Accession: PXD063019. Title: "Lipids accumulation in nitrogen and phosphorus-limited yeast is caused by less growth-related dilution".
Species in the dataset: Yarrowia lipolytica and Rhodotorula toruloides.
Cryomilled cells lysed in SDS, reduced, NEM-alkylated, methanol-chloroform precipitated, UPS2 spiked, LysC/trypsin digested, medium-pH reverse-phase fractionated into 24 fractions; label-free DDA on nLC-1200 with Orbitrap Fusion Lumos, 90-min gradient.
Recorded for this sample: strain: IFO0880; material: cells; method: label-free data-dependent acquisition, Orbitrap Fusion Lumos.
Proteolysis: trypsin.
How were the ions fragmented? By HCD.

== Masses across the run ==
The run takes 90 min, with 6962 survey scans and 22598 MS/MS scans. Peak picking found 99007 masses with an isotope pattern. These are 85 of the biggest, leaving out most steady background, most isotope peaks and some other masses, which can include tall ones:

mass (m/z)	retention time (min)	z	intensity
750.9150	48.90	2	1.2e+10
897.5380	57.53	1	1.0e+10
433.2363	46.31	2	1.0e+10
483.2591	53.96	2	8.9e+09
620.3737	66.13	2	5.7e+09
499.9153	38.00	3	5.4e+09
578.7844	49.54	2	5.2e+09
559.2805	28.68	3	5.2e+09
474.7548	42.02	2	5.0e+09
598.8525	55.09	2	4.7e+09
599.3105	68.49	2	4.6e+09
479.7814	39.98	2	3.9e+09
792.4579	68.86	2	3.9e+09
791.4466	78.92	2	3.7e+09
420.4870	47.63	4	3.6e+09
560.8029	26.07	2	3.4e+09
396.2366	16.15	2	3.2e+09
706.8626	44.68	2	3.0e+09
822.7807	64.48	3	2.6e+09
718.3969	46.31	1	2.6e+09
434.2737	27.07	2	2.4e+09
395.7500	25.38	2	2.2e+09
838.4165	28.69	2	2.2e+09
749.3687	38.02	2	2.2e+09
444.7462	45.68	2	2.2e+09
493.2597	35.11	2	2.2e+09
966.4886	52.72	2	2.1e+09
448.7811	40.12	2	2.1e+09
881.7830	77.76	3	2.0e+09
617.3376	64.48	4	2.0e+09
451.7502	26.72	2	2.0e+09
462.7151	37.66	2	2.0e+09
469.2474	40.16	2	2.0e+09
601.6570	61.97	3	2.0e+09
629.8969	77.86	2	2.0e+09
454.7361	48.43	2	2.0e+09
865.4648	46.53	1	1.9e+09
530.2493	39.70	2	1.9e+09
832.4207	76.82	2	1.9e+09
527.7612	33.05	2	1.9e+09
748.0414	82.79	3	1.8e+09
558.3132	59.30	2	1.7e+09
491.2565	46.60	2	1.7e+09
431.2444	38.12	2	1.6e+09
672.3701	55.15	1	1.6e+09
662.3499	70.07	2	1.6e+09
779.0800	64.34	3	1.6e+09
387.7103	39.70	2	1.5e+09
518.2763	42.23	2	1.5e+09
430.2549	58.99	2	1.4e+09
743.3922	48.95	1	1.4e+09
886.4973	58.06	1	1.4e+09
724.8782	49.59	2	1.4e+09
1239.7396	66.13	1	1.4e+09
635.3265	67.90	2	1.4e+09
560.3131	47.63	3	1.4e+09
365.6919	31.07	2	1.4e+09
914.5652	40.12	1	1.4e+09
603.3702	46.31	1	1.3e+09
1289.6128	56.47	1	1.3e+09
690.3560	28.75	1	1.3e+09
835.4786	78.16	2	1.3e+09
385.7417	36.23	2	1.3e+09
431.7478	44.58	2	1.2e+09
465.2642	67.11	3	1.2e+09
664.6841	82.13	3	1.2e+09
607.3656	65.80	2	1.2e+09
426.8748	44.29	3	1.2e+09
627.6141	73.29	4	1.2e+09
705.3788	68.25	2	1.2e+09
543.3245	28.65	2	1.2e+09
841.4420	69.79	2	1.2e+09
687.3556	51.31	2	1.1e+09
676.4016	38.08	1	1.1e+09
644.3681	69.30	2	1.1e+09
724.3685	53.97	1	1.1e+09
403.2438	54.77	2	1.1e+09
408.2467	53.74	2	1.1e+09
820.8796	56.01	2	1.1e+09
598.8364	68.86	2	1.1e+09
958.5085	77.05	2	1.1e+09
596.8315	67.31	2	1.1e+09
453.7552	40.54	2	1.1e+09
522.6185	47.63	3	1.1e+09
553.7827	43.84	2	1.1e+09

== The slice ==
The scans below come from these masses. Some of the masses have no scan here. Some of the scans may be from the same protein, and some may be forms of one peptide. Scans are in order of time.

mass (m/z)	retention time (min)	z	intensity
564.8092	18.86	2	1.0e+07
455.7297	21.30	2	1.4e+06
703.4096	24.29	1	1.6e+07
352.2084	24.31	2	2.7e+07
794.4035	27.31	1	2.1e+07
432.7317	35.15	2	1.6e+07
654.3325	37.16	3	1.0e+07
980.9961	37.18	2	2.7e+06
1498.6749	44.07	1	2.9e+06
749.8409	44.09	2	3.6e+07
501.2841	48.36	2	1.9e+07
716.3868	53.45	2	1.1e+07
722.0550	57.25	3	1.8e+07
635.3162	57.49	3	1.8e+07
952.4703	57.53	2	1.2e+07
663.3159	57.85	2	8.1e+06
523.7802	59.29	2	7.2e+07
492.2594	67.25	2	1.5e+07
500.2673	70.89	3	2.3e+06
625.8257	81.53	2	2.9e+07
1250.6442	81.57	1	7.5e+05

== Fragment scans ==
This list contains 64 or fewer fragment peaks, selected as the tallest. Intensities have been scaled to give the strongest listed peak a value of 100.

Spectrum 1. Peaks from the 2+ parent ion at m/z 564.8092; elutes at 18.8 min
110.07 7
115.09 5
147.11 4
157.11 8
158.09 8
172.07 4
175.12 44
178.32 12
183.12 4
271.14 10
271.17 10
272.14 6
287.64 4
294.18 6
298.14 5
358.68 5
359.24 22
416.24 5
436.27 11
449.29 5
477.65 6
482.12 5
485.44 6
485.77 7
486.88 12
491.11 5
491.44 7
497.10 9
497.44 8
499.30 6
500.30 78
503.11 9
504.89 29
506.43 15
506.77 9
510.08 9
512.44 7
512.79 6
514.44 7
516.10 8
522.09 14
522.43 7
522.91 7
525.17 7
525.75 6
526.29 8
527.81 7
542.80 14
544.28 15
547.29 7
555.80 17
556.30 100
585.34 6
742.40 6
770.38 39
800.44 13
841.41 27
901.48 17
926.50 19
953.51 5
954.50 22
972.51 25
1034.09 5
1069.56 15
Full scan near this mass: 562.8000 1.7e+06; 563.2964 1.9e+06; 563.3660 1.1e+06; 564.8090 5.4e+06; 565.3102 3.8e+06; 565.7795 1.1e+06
Peak annotations:
* 157.11 = y1-H2O
* 158.09 = y1-NH3
* 175.12 = y1
* 271.17 = y2-NH3
* 298.14 = int(APE)
* 359.24 = y3
* 544.28 = b6
* 555.80 = precursor-H2O²⁺
* 556.30 = precursor-NH3²⁺
* 585.34 = y5
* 770.38 = b8
* 800.44 = y8
* 841.41 = b9
* 901.48 = y9
* 926.50 = a10
* 954.50 = b10
* 972.51 = y10
First choice: RATGSAPEALR
Probability correct: 98%
Not ruled out: none found

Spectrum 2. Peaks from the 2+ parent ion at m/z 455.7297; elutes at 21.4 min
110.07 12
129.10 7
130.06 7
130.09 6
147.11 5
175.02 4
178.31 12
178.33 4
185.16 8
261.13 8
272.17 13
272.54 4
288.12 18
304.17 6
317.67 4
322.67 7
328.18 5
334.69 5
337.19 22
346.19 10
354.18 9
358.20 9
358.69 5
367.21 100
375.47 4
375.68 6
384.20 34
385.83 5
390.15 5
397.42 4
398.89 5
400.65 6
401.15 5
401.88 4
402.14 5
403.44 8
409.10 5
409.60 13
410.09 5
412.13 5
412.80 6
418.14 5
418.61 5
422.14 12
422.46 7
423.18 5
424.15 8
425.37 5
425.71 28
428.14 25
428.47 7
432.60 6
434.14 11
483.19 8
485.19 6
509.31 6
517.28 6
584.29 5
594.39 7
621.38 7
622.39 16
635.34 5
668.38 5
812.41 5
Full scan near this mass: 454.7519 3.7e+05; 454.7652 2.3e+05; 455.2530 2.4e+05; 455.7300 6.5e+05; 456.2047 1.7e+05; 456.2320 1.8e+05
Peak annotations: -
First choice: unassigned

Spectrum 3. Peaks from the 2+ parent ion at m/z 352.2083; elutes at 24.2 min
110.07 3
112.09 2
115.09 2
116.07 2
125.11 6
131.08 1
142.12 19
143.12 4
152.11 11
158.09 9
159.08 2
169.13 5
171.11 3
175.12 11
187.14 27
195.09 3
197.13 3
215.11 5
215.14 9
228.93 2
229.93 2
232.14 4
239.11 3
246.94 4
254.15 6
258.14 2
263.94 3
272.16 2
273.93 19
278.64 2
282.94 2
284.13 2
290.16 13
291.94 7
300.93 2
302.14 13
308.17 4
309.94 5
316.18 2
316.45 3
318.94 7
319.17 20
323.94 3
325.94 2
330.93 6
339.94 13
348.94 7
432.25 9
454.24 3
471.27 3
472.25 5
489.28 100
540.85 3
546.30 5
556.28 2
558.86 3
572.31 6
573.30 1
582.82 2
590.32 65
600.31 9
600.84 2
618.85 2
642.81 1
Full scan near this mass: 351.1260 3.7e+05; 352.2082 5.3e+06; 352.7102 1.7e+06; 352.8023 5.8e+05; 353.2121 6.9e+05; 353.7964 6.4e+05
Peak annotations:
* 112.09 = imm R-NH3
* 131.08 = int(TG-CO)
* 143.12 = int(GL-CO)
* 158.09 = y1-NH3
* 159.08 = int(TG)
* 171.11 = int(GL)
* 175.12 = y1
* 187.14 = a2
* 197.13 = b2-H2O
* 215.11 = y2-NH3
* 215.14 = b2
* 232.14 = y2
* 254.15 = b3-H2O
* 258.14 = int(GLS)
* 272.16 = b3
* 302.14 = y3-NH3
* 319.17 = y3
* 432.25 = y4
* 471.27 = y5-H2O
* 472.25 = y5-NH3
* 489.28 = y5
* 572.31 = y6-H2O
* 573.30 = y6-NH3
* 590.32 = y6
First choice: LTGLSGR
Probability correct: 98%
Not ruled out: none found

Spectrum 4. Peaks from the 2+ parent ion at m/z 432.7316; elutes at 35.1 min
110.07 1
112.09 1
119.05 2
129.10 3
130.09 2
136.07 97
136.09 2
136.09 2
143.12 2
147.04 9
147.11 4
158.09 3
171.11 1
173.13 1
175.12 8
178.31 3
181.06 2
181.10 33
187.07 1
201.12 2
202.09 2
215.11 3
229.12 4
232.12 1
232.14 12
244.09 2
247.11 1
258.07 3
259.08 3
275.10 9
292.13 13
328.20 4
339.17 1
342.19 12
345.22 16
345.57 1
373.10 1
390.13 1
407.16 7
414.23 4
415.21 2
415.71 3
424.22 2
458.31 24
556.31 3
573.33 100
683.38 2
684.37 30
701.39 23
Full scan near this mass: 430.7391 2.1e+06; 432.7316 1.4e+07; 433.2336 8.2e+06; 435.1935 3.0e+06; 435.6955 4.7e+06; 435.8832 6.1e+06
Peak annotations:
* 112.09 = imm R-NH3
* 136.07 = imm Y
* 143.12 = int(IG-CO)
* 158.09 = y1-NH3
* 171.11 = int(IG)
* 175.12 = y1
* 201.12 = int(DI-CO)
* 215.11 = y2-NH3
* 229.12 = int(DI)
* 232.14 = y2
* 244.09 = int(QD)
* 275.10 = b2-NH3
* 292.13 = b2
* 328.20 = y3-NH3
* 342.19 = y6-H2O²⁺
* 345.22 = y3
* 390.13 = b3-NH3
* 407.16 = b3
* 424.22 = precursor-NH3²⁺
* 458.31 = y4
* 556.31 = y5-NH3
* 573.33 = y5
* 683.38 = y6-H2O
* 684.37 = y6-NH3
* 701.39 = y6
First choice: YQDIIGR
Probability correct: 99%
Not ruled out: none found

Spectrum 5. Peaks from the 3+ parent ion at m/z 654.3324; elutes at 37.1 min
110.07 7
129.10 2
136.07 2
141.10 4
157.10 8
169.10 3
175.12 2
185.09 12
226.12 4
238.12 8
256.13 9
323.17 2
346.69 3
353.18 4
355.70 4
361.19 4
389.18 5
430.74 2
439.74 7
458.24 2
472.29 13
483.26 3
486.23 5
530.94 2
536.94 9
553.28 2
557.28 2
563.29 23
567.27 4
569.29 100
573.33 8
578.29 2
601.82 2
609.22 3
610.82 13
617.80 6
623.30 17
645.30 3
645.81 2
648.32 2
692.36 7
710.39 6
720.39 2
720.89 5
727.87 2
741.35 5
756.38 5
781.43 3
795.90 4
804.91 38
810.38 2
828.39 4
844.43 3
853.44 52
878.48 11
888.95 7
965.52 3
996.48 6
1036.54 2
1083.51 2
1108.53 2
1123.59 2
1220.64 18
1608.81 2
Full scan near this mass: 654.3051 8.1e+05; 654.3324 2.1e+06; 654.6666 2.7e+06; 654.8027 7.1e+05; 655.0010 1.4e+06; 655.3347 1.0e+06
Peak annotations:
* 110.07 = imm H
* 136.07 = imm Y
* 141.10 = int(PA-CO)
* 157.10 = a2
* 169.10 = int(PA)
* 175.12 = y1
* 185.09 = b2
* 226.12 = int(PGA)
* 238.12 = b3-H2O
* 256.13 = b3
* 323.17 = int(APPG)
* 346.69 = y6-H2O²⁺
* 353.18 = b4
* 355.70 = y6²⁺
* 389.18 = int(PGAY)
* 430.74 = y8-H2O²⁺
* 439.74 = y8²⁺
* 472.29 = y4
* 483.26 = y9²⁺
* 486.23 = int(PPGAY)
* 569.29 = y17³⁺
* 573.33 = y5
* 578.29 = b7
* 601.82 = y12-H2O²⁺
* 610.82 = y12²⁺
* 648.32 = precursor-H2O³⁺
* 692.36 = y13²⁺
* 710.39 = y6
* 727.87 = y14²⁺
* 741.35 = b8
* 756.38 = y15²⁺
* 781.43 = y7
* 795.90 = y16-H2O²⁺
* 804.91 = y16²⁺
* 844.43 = y17-H2O²⁺
* 853.44 = y17²⁺
* 878.48 = y8
* 888.95 = y18²⁺
* 965.52 = y9
* 996.48 = b11
* 1036.54 = y10
* 1083.51 = b12
* 1123.59 = y11
* 1220.64 = y12
* 1608.81 = y16
First choice: SPAPPGAYPSASPAHTPVTR
Probability correct: 99%
Not ruled out: none found

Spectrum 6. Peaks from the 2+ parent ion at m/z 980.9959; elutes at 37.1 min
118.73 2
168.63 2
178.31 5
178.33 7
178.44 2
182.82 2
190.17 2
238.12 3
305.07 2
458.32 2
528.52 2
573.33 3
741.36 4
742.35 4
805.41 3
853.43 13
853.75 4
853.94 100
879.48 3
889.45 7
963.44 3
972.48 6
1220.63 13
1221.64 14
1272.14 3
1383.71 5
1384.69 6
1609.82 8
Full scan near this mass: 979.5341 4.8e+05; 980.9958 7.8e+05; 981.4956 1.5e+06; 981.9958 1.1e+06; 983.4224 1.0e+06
Same neutral mass as scan 5, in a different charge state and at about the same time. Recurring here: that scan's b8, y5, y12 and y17²⁺.
Peak annotations:
* 238.12 = b3-H2O
* 573.33 = y5
* 741.36 = b8
* 853.43 = y17²⁺
* 972.48 = precursor-NH3²⁺
* 1220.63 = y12
* 1221.64 = y12+i
* 1383.71 = y13
First choice: SPAPPGAYPSASPAHTPVTR
Probability correct: 60%
Not ruled out: none found

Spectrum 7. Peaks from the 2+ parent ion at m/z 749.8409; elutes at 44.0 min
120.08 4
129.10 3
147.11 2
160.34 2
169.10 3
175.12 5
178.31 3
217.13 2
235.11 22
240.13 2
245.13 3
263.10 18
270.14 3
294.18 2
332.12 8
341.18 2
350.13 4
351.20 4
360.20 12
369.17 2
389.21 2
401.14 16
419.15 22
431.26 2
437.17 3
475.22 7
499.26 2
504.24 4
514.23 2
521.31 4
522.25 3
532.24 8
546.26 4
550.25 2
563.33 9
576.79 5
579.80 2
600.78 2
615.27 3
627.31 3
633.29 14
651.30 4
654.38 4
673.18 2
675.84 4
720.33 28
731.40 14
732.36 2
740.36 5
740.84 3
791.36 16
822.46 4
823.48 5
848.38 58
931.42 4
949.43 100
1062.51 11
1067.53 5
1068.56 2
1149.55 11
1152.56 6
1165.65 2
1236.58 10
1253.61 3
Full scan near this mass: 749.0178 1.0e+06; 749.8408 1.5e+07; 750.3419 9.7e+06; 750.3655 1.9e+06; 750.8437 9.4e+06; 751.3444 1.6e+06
Peak annotations:
* 120.08 = imm F
* 175.12 = y1
* 235.11 = a2
* 263.10 = b2
* 332.12 = b3-H2O
* 350.13 = b3
* 360.20 = y3
* 419.15 = b4-H2O
* 437.17 = b4
* 475.22 = y4
* 522.25 = a5
* 532.24 = b5-H2O
* 546.26 = y5
* 550.25 = b5
* 633.29 = y6
* 651.30 = b6
* 720.33 = y7
* 740.84 = precursor-H2O²⁺
* 791.36 = y8
* 848.38 = y9
* 931.42 = y10-H2O
* 949.43 = y10
* 1062.51 = y11
* 1149.55 = y12
* 1236.58 = y13
First choice: DFSSITGASSADANR
Probability correct: 99%
Not ruled out: none found

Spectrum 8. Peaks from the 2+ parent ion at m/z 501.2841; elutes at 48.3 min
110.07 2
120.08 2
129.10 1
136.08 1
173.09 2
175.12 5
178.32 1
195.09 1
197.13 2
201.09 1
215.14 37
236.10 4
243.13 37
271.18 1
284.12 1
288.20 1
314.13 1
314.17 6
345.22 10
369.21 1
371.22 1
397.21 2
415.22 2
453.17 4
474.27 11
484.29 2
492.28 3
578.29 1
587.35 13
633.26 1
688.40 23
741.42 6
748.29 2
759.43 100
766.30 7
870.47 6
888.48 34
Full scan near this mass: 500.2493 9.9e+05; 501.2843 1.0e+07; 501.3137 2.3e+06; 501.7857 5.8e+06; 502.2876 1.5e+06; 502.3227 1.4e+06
Peak annotations:
* 173.09 = int(AT)
* 175.12 = y1
* 201.09 = int(EA)
* 215.14 = a2
* 243.13 = b2
* 271.18 = y2-NH3
* 288.20 = y2
* 314.17 = b3
* 345.22 = y3
* 371.22 = y7-H2O²⁺
* 397.21 = b4-H2O
* 415.22 = b4
* 474.27 = y4
* 492.28 = precursor-H2O²⁺
* 587.35 = y5
* 688.40 = y6
* 741.42 = y7-H2O
* 759.43 = y7
* 870.47 = y8-H2O
* 888.48 = y8
First choice: IEATLEGIR
Probability correct: 99%
Not ruled out: none found

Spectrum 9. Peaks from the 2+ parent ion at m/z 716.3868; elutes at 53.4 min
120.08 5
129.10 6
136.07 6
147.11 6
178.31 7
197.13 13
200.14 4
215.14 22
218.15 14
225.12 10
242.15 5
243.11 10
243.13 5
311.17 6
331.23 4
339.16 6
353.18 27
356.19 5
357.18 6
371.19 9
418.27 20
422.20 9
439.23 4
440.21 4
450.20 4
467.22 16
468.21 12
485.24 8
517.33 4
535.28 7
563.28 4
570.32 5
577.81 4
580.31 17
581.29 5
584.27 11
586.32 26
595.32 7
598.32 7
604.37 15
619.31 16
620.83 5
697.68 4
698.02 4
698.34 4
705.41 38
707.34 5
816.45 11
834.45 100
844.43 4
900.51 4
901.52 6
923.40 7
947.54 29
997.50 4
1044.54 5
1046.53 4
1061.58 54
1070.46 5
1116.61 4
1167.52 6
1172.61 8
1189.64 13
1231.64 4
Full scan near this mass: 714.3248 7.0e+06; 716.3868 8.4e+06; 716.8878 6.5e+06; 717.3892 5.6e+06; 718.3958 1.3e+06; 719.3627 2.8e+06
Peak annotations:
* 129.10 = y1-H2O
* 147.11 = y1
* 200.14 = y2-H2O
* 215.14 = a2
* 218.15 = y2
* 225.12 = b2-H2O
* 242.15 = int(LQ)
* 243.11 = int(QN)
* 243.13 = b2
* 331.23 = y3
* 339.16 = int(NIE-H2O)
* 353.18 = b3-H2O
* 356.19 = int(LQN)
* 357.18 = int(NIE)
* 371.19 = b3
* 418.27 = y4
* 467.22 = b4-H2O
* 468.21 = b4-NH3
* 485.24 = b4
* 517.33 = y5
* 570.32 = a5
* 580.31 = b5-H2O
* 581.29 = b5-NH3
* 586.32 = y11-H2O²⁺
* 595.32 = y11²⁺
* 598.32 = b5
* 604.37 = y6
* 705.41 = y7
* 816.45 = y8-H2O
* 834.45 = y8
* 947.54 = y9
* 1061.58 = y10
* 1172.61 = y11-NH3
* 1189.64 = y11
First choice: ELQNIETSVSIAK
Probability correct: 99%
Not ruled out: none found

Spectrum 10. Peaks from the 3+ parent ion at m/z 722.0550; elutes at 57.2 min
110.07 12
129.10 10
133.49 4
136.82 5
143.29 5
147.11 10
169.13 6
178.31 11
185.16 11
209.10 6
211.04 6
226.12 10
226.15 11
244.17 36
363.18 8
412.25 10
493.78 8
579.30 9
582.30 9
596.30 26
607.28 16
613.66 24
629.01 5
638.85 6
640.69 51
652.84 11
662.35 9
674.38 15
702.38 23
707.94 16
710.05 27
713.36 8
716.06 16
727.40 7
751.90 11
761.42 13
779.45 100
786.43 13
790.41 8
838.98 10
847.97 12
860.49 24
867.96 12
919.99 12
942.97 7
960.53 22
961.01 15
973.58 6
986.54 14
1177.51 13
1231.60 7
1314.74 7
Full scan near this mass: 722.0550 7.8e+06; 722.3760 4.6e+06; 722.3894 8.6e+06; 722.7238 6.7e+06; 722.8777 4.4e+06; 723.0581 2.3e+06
Peak annotations:
* 110.07 = imm H
* 129.10 = y1-H2O
* 147.11 = y1
* 226.12 = int(PQ)
* 226.15 = y2-H2O
* 244.17 = y2
* 363.18 = int(PQH)
* 412.25 = y4
* 596.30 = b11²⁺
* 607.28 = b5
* 640.69 = y18³⁺
* 652.84 = b12²⁺
* 662.35 = y6
* 702.38 = b13²⁺
* 716.06 = precursor-H2O³⁺
* 751.90 = b14²⁺
* 761.42 = y7
* 779.45 = y15²⁺
* 786.43 = b15-H2O²⁺
* 838.98 = y16-H2O²⁺
* 847.97 = y16²⁺
* 860.49 = y8
* 867.96 = b16-H2O²⁺
* 960.53 = y18²⁺
* 961.01 = b18²⁺
* 973.58 = y9
First choice: (ac)-TTPQHPPVGPHLVVSYPAPK
Probability correct: 99%
Not ruled out: none found

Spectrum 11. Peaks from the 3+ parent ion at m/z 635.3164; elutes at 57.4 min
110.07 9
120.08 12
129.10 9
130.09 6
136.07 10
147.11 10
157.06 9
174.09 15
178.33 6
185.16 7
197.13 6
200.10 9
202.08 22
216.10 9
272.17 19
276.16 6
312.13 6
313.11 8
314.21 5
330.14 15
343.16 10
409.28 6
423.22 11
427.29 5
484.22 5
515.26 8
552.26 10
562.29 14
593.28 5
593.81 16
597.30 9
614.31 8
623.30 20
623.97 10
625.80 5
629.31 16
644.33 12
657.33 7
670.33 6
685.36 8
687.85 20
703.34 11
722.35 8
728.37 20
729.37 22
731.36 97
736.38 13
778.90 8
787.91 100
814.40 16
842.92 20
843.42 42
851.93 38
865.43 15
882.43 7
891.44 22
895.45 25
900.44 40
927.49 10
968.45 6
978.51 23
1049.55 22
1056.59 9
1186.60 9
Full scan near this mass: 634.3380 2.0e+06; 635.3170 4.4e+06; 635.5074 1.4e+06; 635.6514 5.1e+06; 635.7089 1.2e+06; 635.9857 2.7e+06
Peak annotations:
* 110.07 = imm H
* 120.08 = imm F
* 129.10 = y1-H2O
* 130.09 = y1-NH3
* 147.11 = y1
* 174.09 = a2
* 202.08 = b2
* 216.10 = int(SQ)
* 276.16 = y2
* 312.13 = b3-H2O
* 313.11 = b3-NH3
* 330.14 = b3
* 423.22 = y3
* 552.26 = y4
* 593.81 = y10²⁺
* 597.30 = y16³⁺
* 623.30 = y5
* 629.31 = precursor-H2O³⁺
* 644.33 = y11²⁺
* 687.85 = y12²⁺
* 731.36 = y13²⁺
* 736.38 = y6
* 778.90 = y14-H2O²⁺
* 787.91 = y14²⁺
* 842.92 = y15-H2O²⁺
* 843.42 = y15-NH3²⁺
* 851.93 = y15²⁺
* 865.43 = y7
* 895.45 = y16²⁺
* 978.51 = y8
* 1049.55 = y9
* 1186.60 = y10
First choice: NSQLSSTHALEIAEFEK
Probability correct: 99%
Not ruled out: none found

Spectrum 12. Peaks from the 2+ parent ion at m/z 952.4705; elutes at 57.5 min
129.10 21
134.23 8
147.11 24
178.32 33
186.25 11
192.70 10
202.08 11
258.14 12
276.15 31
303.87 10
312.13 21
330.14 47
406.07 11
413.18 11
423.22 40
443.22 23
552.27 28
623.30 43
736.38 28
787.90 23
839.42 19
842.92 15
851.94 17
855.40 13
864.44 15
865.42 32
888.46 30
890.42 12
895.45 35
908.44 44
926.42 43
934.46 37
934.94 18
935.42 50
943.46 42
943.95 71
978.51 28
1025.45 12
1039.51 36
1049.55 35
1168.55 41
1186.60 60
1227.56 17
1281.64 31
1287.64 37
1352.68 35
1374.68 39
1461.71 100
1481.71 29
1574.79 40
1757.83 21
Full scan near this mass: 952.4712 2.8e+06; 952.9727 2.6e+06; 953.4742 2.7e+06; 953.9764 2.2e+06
The same neutral mass as scan 11, in a different charge state and at about the same time. Shared peaks include scan 11's y6, y7, y8, y9, y10, y14²⁺, y15²⁺ and y16²⁺.
Peak annotations:
* 129.10 = y1-H2O
* 147.11 = y1
* 202.08 = b2
* 258.14 = y2-H2O
* 276.15 = y2
* 312.13 = b3-H2O
* 330.14 = b3
* 413.18 = int(SSTH)
* 423.22 = y3
* 443.22 = b4
* 552.27 = y4
* 623.30 = y5
* 736.38 = y6
* 787.90 = y14²⁺
* 842.92 = y15-H2O²⁺
* 851.94 = y15²⁺
* 855.40 = b8
* 865.42 = y7
* 895.45 = y16²⁺
* 926.42 = b9
* 943.46 = precursor-H2O²⁺
* 943.95 = precursor-NH3²⁺
* 978.51 = y8
* 1039.51 = b10
* 1049.55 = y9
* 1168.55 = b11
* 1186.60 = y10
* 1281.64 = b12
* 1287.64 = y11
* 1352.68 = b13
* 1374.68 = y12
* 1461.71 = y13
* 1481.71 = b14
* 1574.79 = y14
* 1757.83 = b16
First choice: NSQLSSTHALEIAEFEK
Probability correct: 99%
Not ruled out: none found

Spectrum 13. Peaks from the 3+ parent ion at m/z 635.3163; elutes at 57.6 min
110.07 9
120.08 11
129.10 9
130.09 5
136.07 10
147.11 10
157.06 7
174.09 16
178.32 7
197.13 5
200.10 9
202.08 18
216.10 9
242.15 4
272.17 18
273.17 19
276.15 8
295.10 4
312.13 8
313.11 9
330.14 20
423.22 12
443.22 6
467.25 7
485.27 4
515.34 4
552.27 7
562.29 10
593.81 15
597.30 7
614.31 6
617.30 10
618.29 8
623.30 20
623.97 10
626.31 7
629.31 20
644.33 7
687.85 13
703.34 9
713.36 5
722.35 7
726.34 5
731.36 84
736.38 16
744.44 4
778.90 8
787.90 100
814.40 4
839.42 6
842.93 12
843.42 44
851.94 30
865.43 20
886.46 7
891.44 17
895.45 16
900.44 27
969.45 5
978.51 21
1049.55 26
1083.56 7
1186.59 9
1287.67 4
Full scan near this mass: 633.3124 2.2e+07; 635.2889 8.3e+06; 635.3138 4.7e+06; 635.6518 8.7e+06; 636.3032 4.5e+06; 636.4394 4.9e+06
The same precursor as scan 11 and at about the same time. Shared peaks include scan 11's y10²⁺, y11²⁺, y12²⁺, y13²⁺, y14²⁺, y15²⁺, y16²⁺ and y16³⁺.
Peak annotations:
* 110.07 = imm H
* 120.08 = imm F
* 129.10 = y1-H2O
* 130.09 = y1-NH3
* 147.11 = y1
* 174.09 = a2
* 202.08 = b2
* 216.10 = int(SQ)
* 242.15 = int(QL)
* 276.15 = y2
* 312.13 = b3-H2O
* 313.11 = b3-NH3
* 330.14 = b3
* 423.22 = y3
* 443.22 = b4
* 552.27 = y4
* 593.81 = y10²⁺
* 597.30 = y16³⁺
* 623.30 = y5
* 629.31 = precursor-H2O³⁺
* 644.33 = y11²⁺
* 687.85 = y12²⁺
* 722.35 = y13-H2O²⁺
* 731.36 = y13²⁺
* 736.38 = y6
* 778.90 = y14-H2O²⁺
* 787.90 = y14²⁺
* 842.93 = y15-H2O²⁺
* 843.42 = y15-NH3²⁺
* 851.94 = y15²⁺
* 865.43 = y7
* 895.45 = y16²⁺
* 978.51 = y8
* 1049.55 = y9
* 1287.67 = y11
First choice: NSQLSSTHALEIAEFEK
Probability correct: 99%
Not ruled out: none found

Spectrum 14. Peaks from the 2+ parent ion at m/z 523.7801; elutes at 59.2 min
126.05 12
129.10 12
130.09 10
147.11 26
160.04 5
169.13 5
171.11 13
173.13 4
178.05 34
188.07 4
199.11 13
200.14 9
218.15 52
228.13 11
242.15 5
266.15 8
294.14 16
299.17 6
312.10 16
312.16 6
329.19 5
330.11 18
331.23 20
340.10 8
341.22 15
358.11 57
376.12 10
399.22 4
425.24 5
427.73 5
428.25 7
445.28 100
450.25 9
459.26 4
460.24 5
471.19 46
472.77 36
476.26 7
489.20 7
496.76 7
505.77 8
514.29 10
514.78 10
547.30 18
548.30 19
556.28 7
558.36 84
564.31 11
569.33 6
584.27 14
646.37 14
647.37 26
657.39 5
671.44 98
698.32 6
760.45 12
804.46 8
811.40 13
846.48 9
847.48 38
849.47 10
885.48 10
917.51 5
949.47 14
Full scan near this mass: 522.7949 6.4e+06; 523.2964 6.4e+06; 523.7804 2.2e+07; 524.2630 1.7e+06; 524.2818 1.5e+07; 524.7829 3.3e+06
Peak annotations:
* 129.10 = y1-H2O
* 130.09 = y1-NH3
* 147.11 = y1
* 200.14 = y2-H2O
* 218.15 = y2
* 299.17 = int(NLA)
* 331.23 = y3
* 358.11 = int(MDE-H2O)
* 376.12 = int(MDE)
* 428.25 = y4-NH3
* 445.28 = y4
* 489.20 = int(IMDE)
* 514.78 = precursor-H2O²⁺
* 584.27 = b5-H2O
* 698.32 = b6-H2O
* 811.40 = b7-H2O
First choice: LIMDENLAK
Probability correct: 70%
Not ruled out: none found

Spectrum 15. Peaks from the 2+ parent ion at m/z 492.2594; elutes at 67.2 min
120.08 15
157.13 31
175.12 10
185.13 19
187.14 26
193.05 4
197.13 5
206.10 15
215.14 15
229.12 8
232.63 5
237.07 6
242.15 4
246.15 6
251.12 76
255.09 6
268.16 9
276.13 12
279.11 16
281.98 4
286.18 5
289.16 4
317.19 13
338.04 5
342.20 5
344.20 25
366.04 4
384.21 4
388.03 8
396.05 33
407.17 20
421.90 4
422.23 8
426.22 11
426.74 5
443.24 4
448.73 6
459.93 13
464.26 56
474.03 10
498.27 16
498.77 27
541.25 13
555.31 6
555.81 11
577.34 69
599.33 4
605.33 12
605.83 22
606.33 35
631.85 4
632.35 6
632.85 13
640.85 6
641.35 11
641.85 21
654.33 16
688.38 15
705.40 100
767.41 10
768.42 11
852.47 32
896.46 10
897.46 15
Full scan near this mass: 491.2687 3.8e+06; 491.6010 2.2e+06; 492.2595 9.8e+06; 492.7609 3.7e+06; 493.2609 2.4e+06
Peak annotations:
* 120.08 = imm F
* 175.12 = y1
* 232.63 = y4²⁺
* 242.15 = int(QI)
* 246.15 = y2
* 251.12 = a2
* 276.13 = int(FQ)
* 279.11 = b2
* 317.19 = y3
* 407.17 = b3
* 426.74 = y7²⁺
* 464.26 = y4
* 577.34 = y5
* 688.38 = y6-NH3
* 705.40 = y6
* 852.47 = y7
First choice: MFQIFAAR
Probability correct: 99%
Not ruled out: none found

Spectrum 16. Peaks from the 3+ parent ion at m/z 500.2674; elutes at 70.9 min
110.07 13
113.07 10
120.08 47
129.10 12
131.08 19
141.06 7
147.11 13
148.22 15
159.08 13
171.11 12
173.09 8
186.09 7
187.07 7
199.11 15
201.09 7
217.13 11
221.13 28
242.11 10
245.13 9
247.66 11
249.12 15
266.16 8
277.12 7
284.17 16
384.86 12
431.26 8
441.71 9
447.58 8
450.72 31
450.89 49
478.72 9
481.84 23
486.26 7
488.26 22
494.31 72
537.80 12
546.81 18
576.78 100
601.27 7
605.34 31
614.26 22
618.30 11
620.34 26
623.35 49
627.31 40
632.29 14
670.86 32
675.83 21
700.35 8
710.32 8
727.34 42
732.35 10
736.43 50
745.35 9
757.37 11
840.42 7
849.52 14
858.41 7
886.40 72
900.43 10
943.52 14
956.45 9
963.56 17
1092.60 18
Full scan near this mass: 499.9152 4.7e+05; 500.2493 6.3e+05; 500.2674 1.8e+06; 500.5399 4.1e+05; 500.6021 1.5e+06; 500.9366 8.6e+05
Peak annotations:
* 110.07 = imm H
* 120.08 = imm F
* 129.10 = y1-H2O
* 131.08 = a2
* 141.06 = b2-H2O
* 147.11 = y1
* 159.08 = b2
* 242.11 = b3-H2O
* 247.66 = y4²⁺
* 266.16 = y2-H2O
* 284.17 = y2
* 447.58 = y11³⁺
* 494.31 = y4
* 537.80 = y9-H2O²⁺
* 546.81 = y9²⁺
* 605.34 = y5-H2O
* 620.34 = y10²⁺
* 623.35 = y5
* 670.86 = y11²⁺
* 736.43 = y6
* 745.35 = b7-H2O
* 849.52 = y7
* 963.56 = y8
* 1092.60 = y9
First choice: GTTFENLLEPLHK
Probability correct: 99%
Not ruled out: none found

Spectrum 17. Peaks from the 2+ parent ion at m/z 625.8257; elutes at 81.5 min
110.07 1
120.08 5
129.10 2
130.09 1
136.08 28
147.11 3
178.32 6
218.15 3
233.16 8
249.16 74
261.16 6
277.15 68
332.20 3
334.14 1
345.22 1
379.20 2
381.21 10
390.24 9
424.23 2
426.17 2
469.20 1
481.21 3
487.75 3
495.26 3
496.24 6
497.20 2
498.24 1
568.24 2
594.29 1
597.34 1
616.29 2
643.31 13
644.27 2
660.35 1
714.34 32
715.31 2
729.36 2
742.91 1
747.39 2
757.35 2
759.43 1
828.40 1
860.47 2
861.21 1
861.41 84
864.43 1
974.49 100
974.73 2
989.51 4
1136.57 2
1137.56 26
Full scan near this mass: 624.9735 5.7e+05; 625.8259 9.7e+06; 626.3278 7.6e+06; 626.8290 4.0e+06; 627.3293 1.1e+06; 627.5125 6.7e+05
Peak annotations:
* 120.08 = imm F
* 129.10 = y1-H2O
* 130.09 = y1-NH3
* 136.08 = imm Y
* 147.11 = y1
* 218.15 = y2
* 233.16 = int(IF-CO)
* 249.16 = a2
* 261.16 = int(IF)
* 277.15 = b2
* 332.20 = int(IFA)
* 334.14 = int(AFD)
* 381.21 = y3
* 390.24 = b3
* 424.23 = int(YIF)
* 426.17 = int(FDY)
* 481.21 = int(FAFD)
* 487.75 = y8²⁺
* 495.26 = int(YIFA)
* 496.24 = y4
* 497.20 = int(AFDY)
* 643.31 = y5
* 714.34 = y6
* 861.41 = y7
* 974.49 = y8
* 1137.56 = y9
First choice: IYIFAFDYAK
Probability correct: 99%
Not ruled out: none found

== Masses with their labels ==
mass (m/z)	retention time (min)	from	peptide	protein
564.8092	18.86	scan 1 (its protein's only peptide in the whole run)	RATGSAPEALR	MIF4G/MA4 domain-containing protein (A0A0K3C716) (rests on one peptide)
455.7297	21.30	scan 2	unassigned	-
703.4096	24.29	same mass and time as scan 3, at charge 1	LTGLSGR	C3H1-type domain-containing protein (A0A2T0AIR5)
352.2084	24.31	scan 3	LTGLSGR	C3H1-type domain-containing protein (A0A2T0AIR5)
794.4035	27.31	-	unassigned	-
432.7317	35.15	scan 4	YQDIIGR	DNA repair protein RAD50 (A0A2S9ZY21)
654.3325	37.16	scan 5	SPAPPGAYPSASPAHTPVTR	Stress response protein NST1 (A0A0K3CNL1)
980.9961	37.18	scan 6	SPAPPGAYPSASPAHTPVTR (uncertain)	Stress response protein NST1 (A0A0K3CNL1), if the peptide is right
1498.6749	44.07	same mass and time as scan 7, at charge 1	DFSSITGASSADANR	Defective in cullin neddylation protein (A0A0K3CPU2)
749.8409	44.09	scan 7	DFSSITGASSADANR	Defective in cullin neddylation protein (A0A0K3CPU2)
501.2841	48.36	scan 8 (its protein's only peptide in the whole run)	IEATLEGIR	Chromatin modification-related protein EAF3 (A0A0K3CK49) (rests on one peptide)
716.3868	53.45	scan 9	ELQNIETSVSIAK	DNA repair protein RAD50 (A0A2S9ZY21)
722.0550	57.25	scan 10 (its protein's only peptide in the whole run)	(ac)-TTPQHPPVGPHLVVSYPAPK	BY PROTMAP: gi|342321352|gb|EGU13286.1| Enoyl-CoA hydratase/carnithine racemase [Rhodotorula glutinis ATCC 204091] (A0A0K3CJ86) (rests on one peptide)
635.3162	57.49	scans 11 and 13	NSQLSSTHALEIAEFEK	Proteophosphoglycan ppg4 (A0A2T0AGF6)
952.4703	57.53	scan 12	NSQLSSTHALEIAEFEK	Proteophosphoglycan ppg4 (A0A2T0AGF6)
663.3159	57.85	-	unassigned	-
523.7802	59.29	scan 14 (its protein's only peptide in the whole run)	LIMDENLAK (uncertain)	NUC071 domain-domain-containing protein (A0A371BX70), if the peptide is right (rests on one peptide)
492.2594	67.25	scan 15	MFQIFAAR	Stress response protein NST1 (A0A0K3CNL1)
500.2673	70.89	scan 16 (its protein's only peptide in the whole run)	GTTFENLLEPLHK	non-specific serine/threonine protein kinase (A0A2T0ABR5) (rests on one peptide)
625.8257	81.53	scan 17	IYIFAFDYAK	Defective in cullin neddylation protein (A0A0K3CPU2)
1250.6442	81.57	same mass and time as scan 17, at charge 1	IYIFAFDYAK	Defective in cullin neddylation protein (A0A0K3CPU2)

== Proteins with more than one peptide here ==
- Scans 4 and 9: 2 peptides of DNA repair protein RAD50 (AAT19DRAFT_10801, A0A2S9ZY21). These scans cover residues 270-276 and 607-619 of its 1351 residues.
- Scans 5 and 15: 2 peptides of Stress response protein NST1 (FGENESH: predicted gene_13.259, A0A0K3CNL1). These scans cover residues 414-433 and 840-847 of its 1458 residues. Scan 6 may belong here too.
- Scans 7 and 17: 2 peptides of Defective in cullin neddylation protein (FGENESH: predicted gene_13.166, A0A0K3CPU2). These scans cover residues 39-53 and 179-188 of its 280 residues.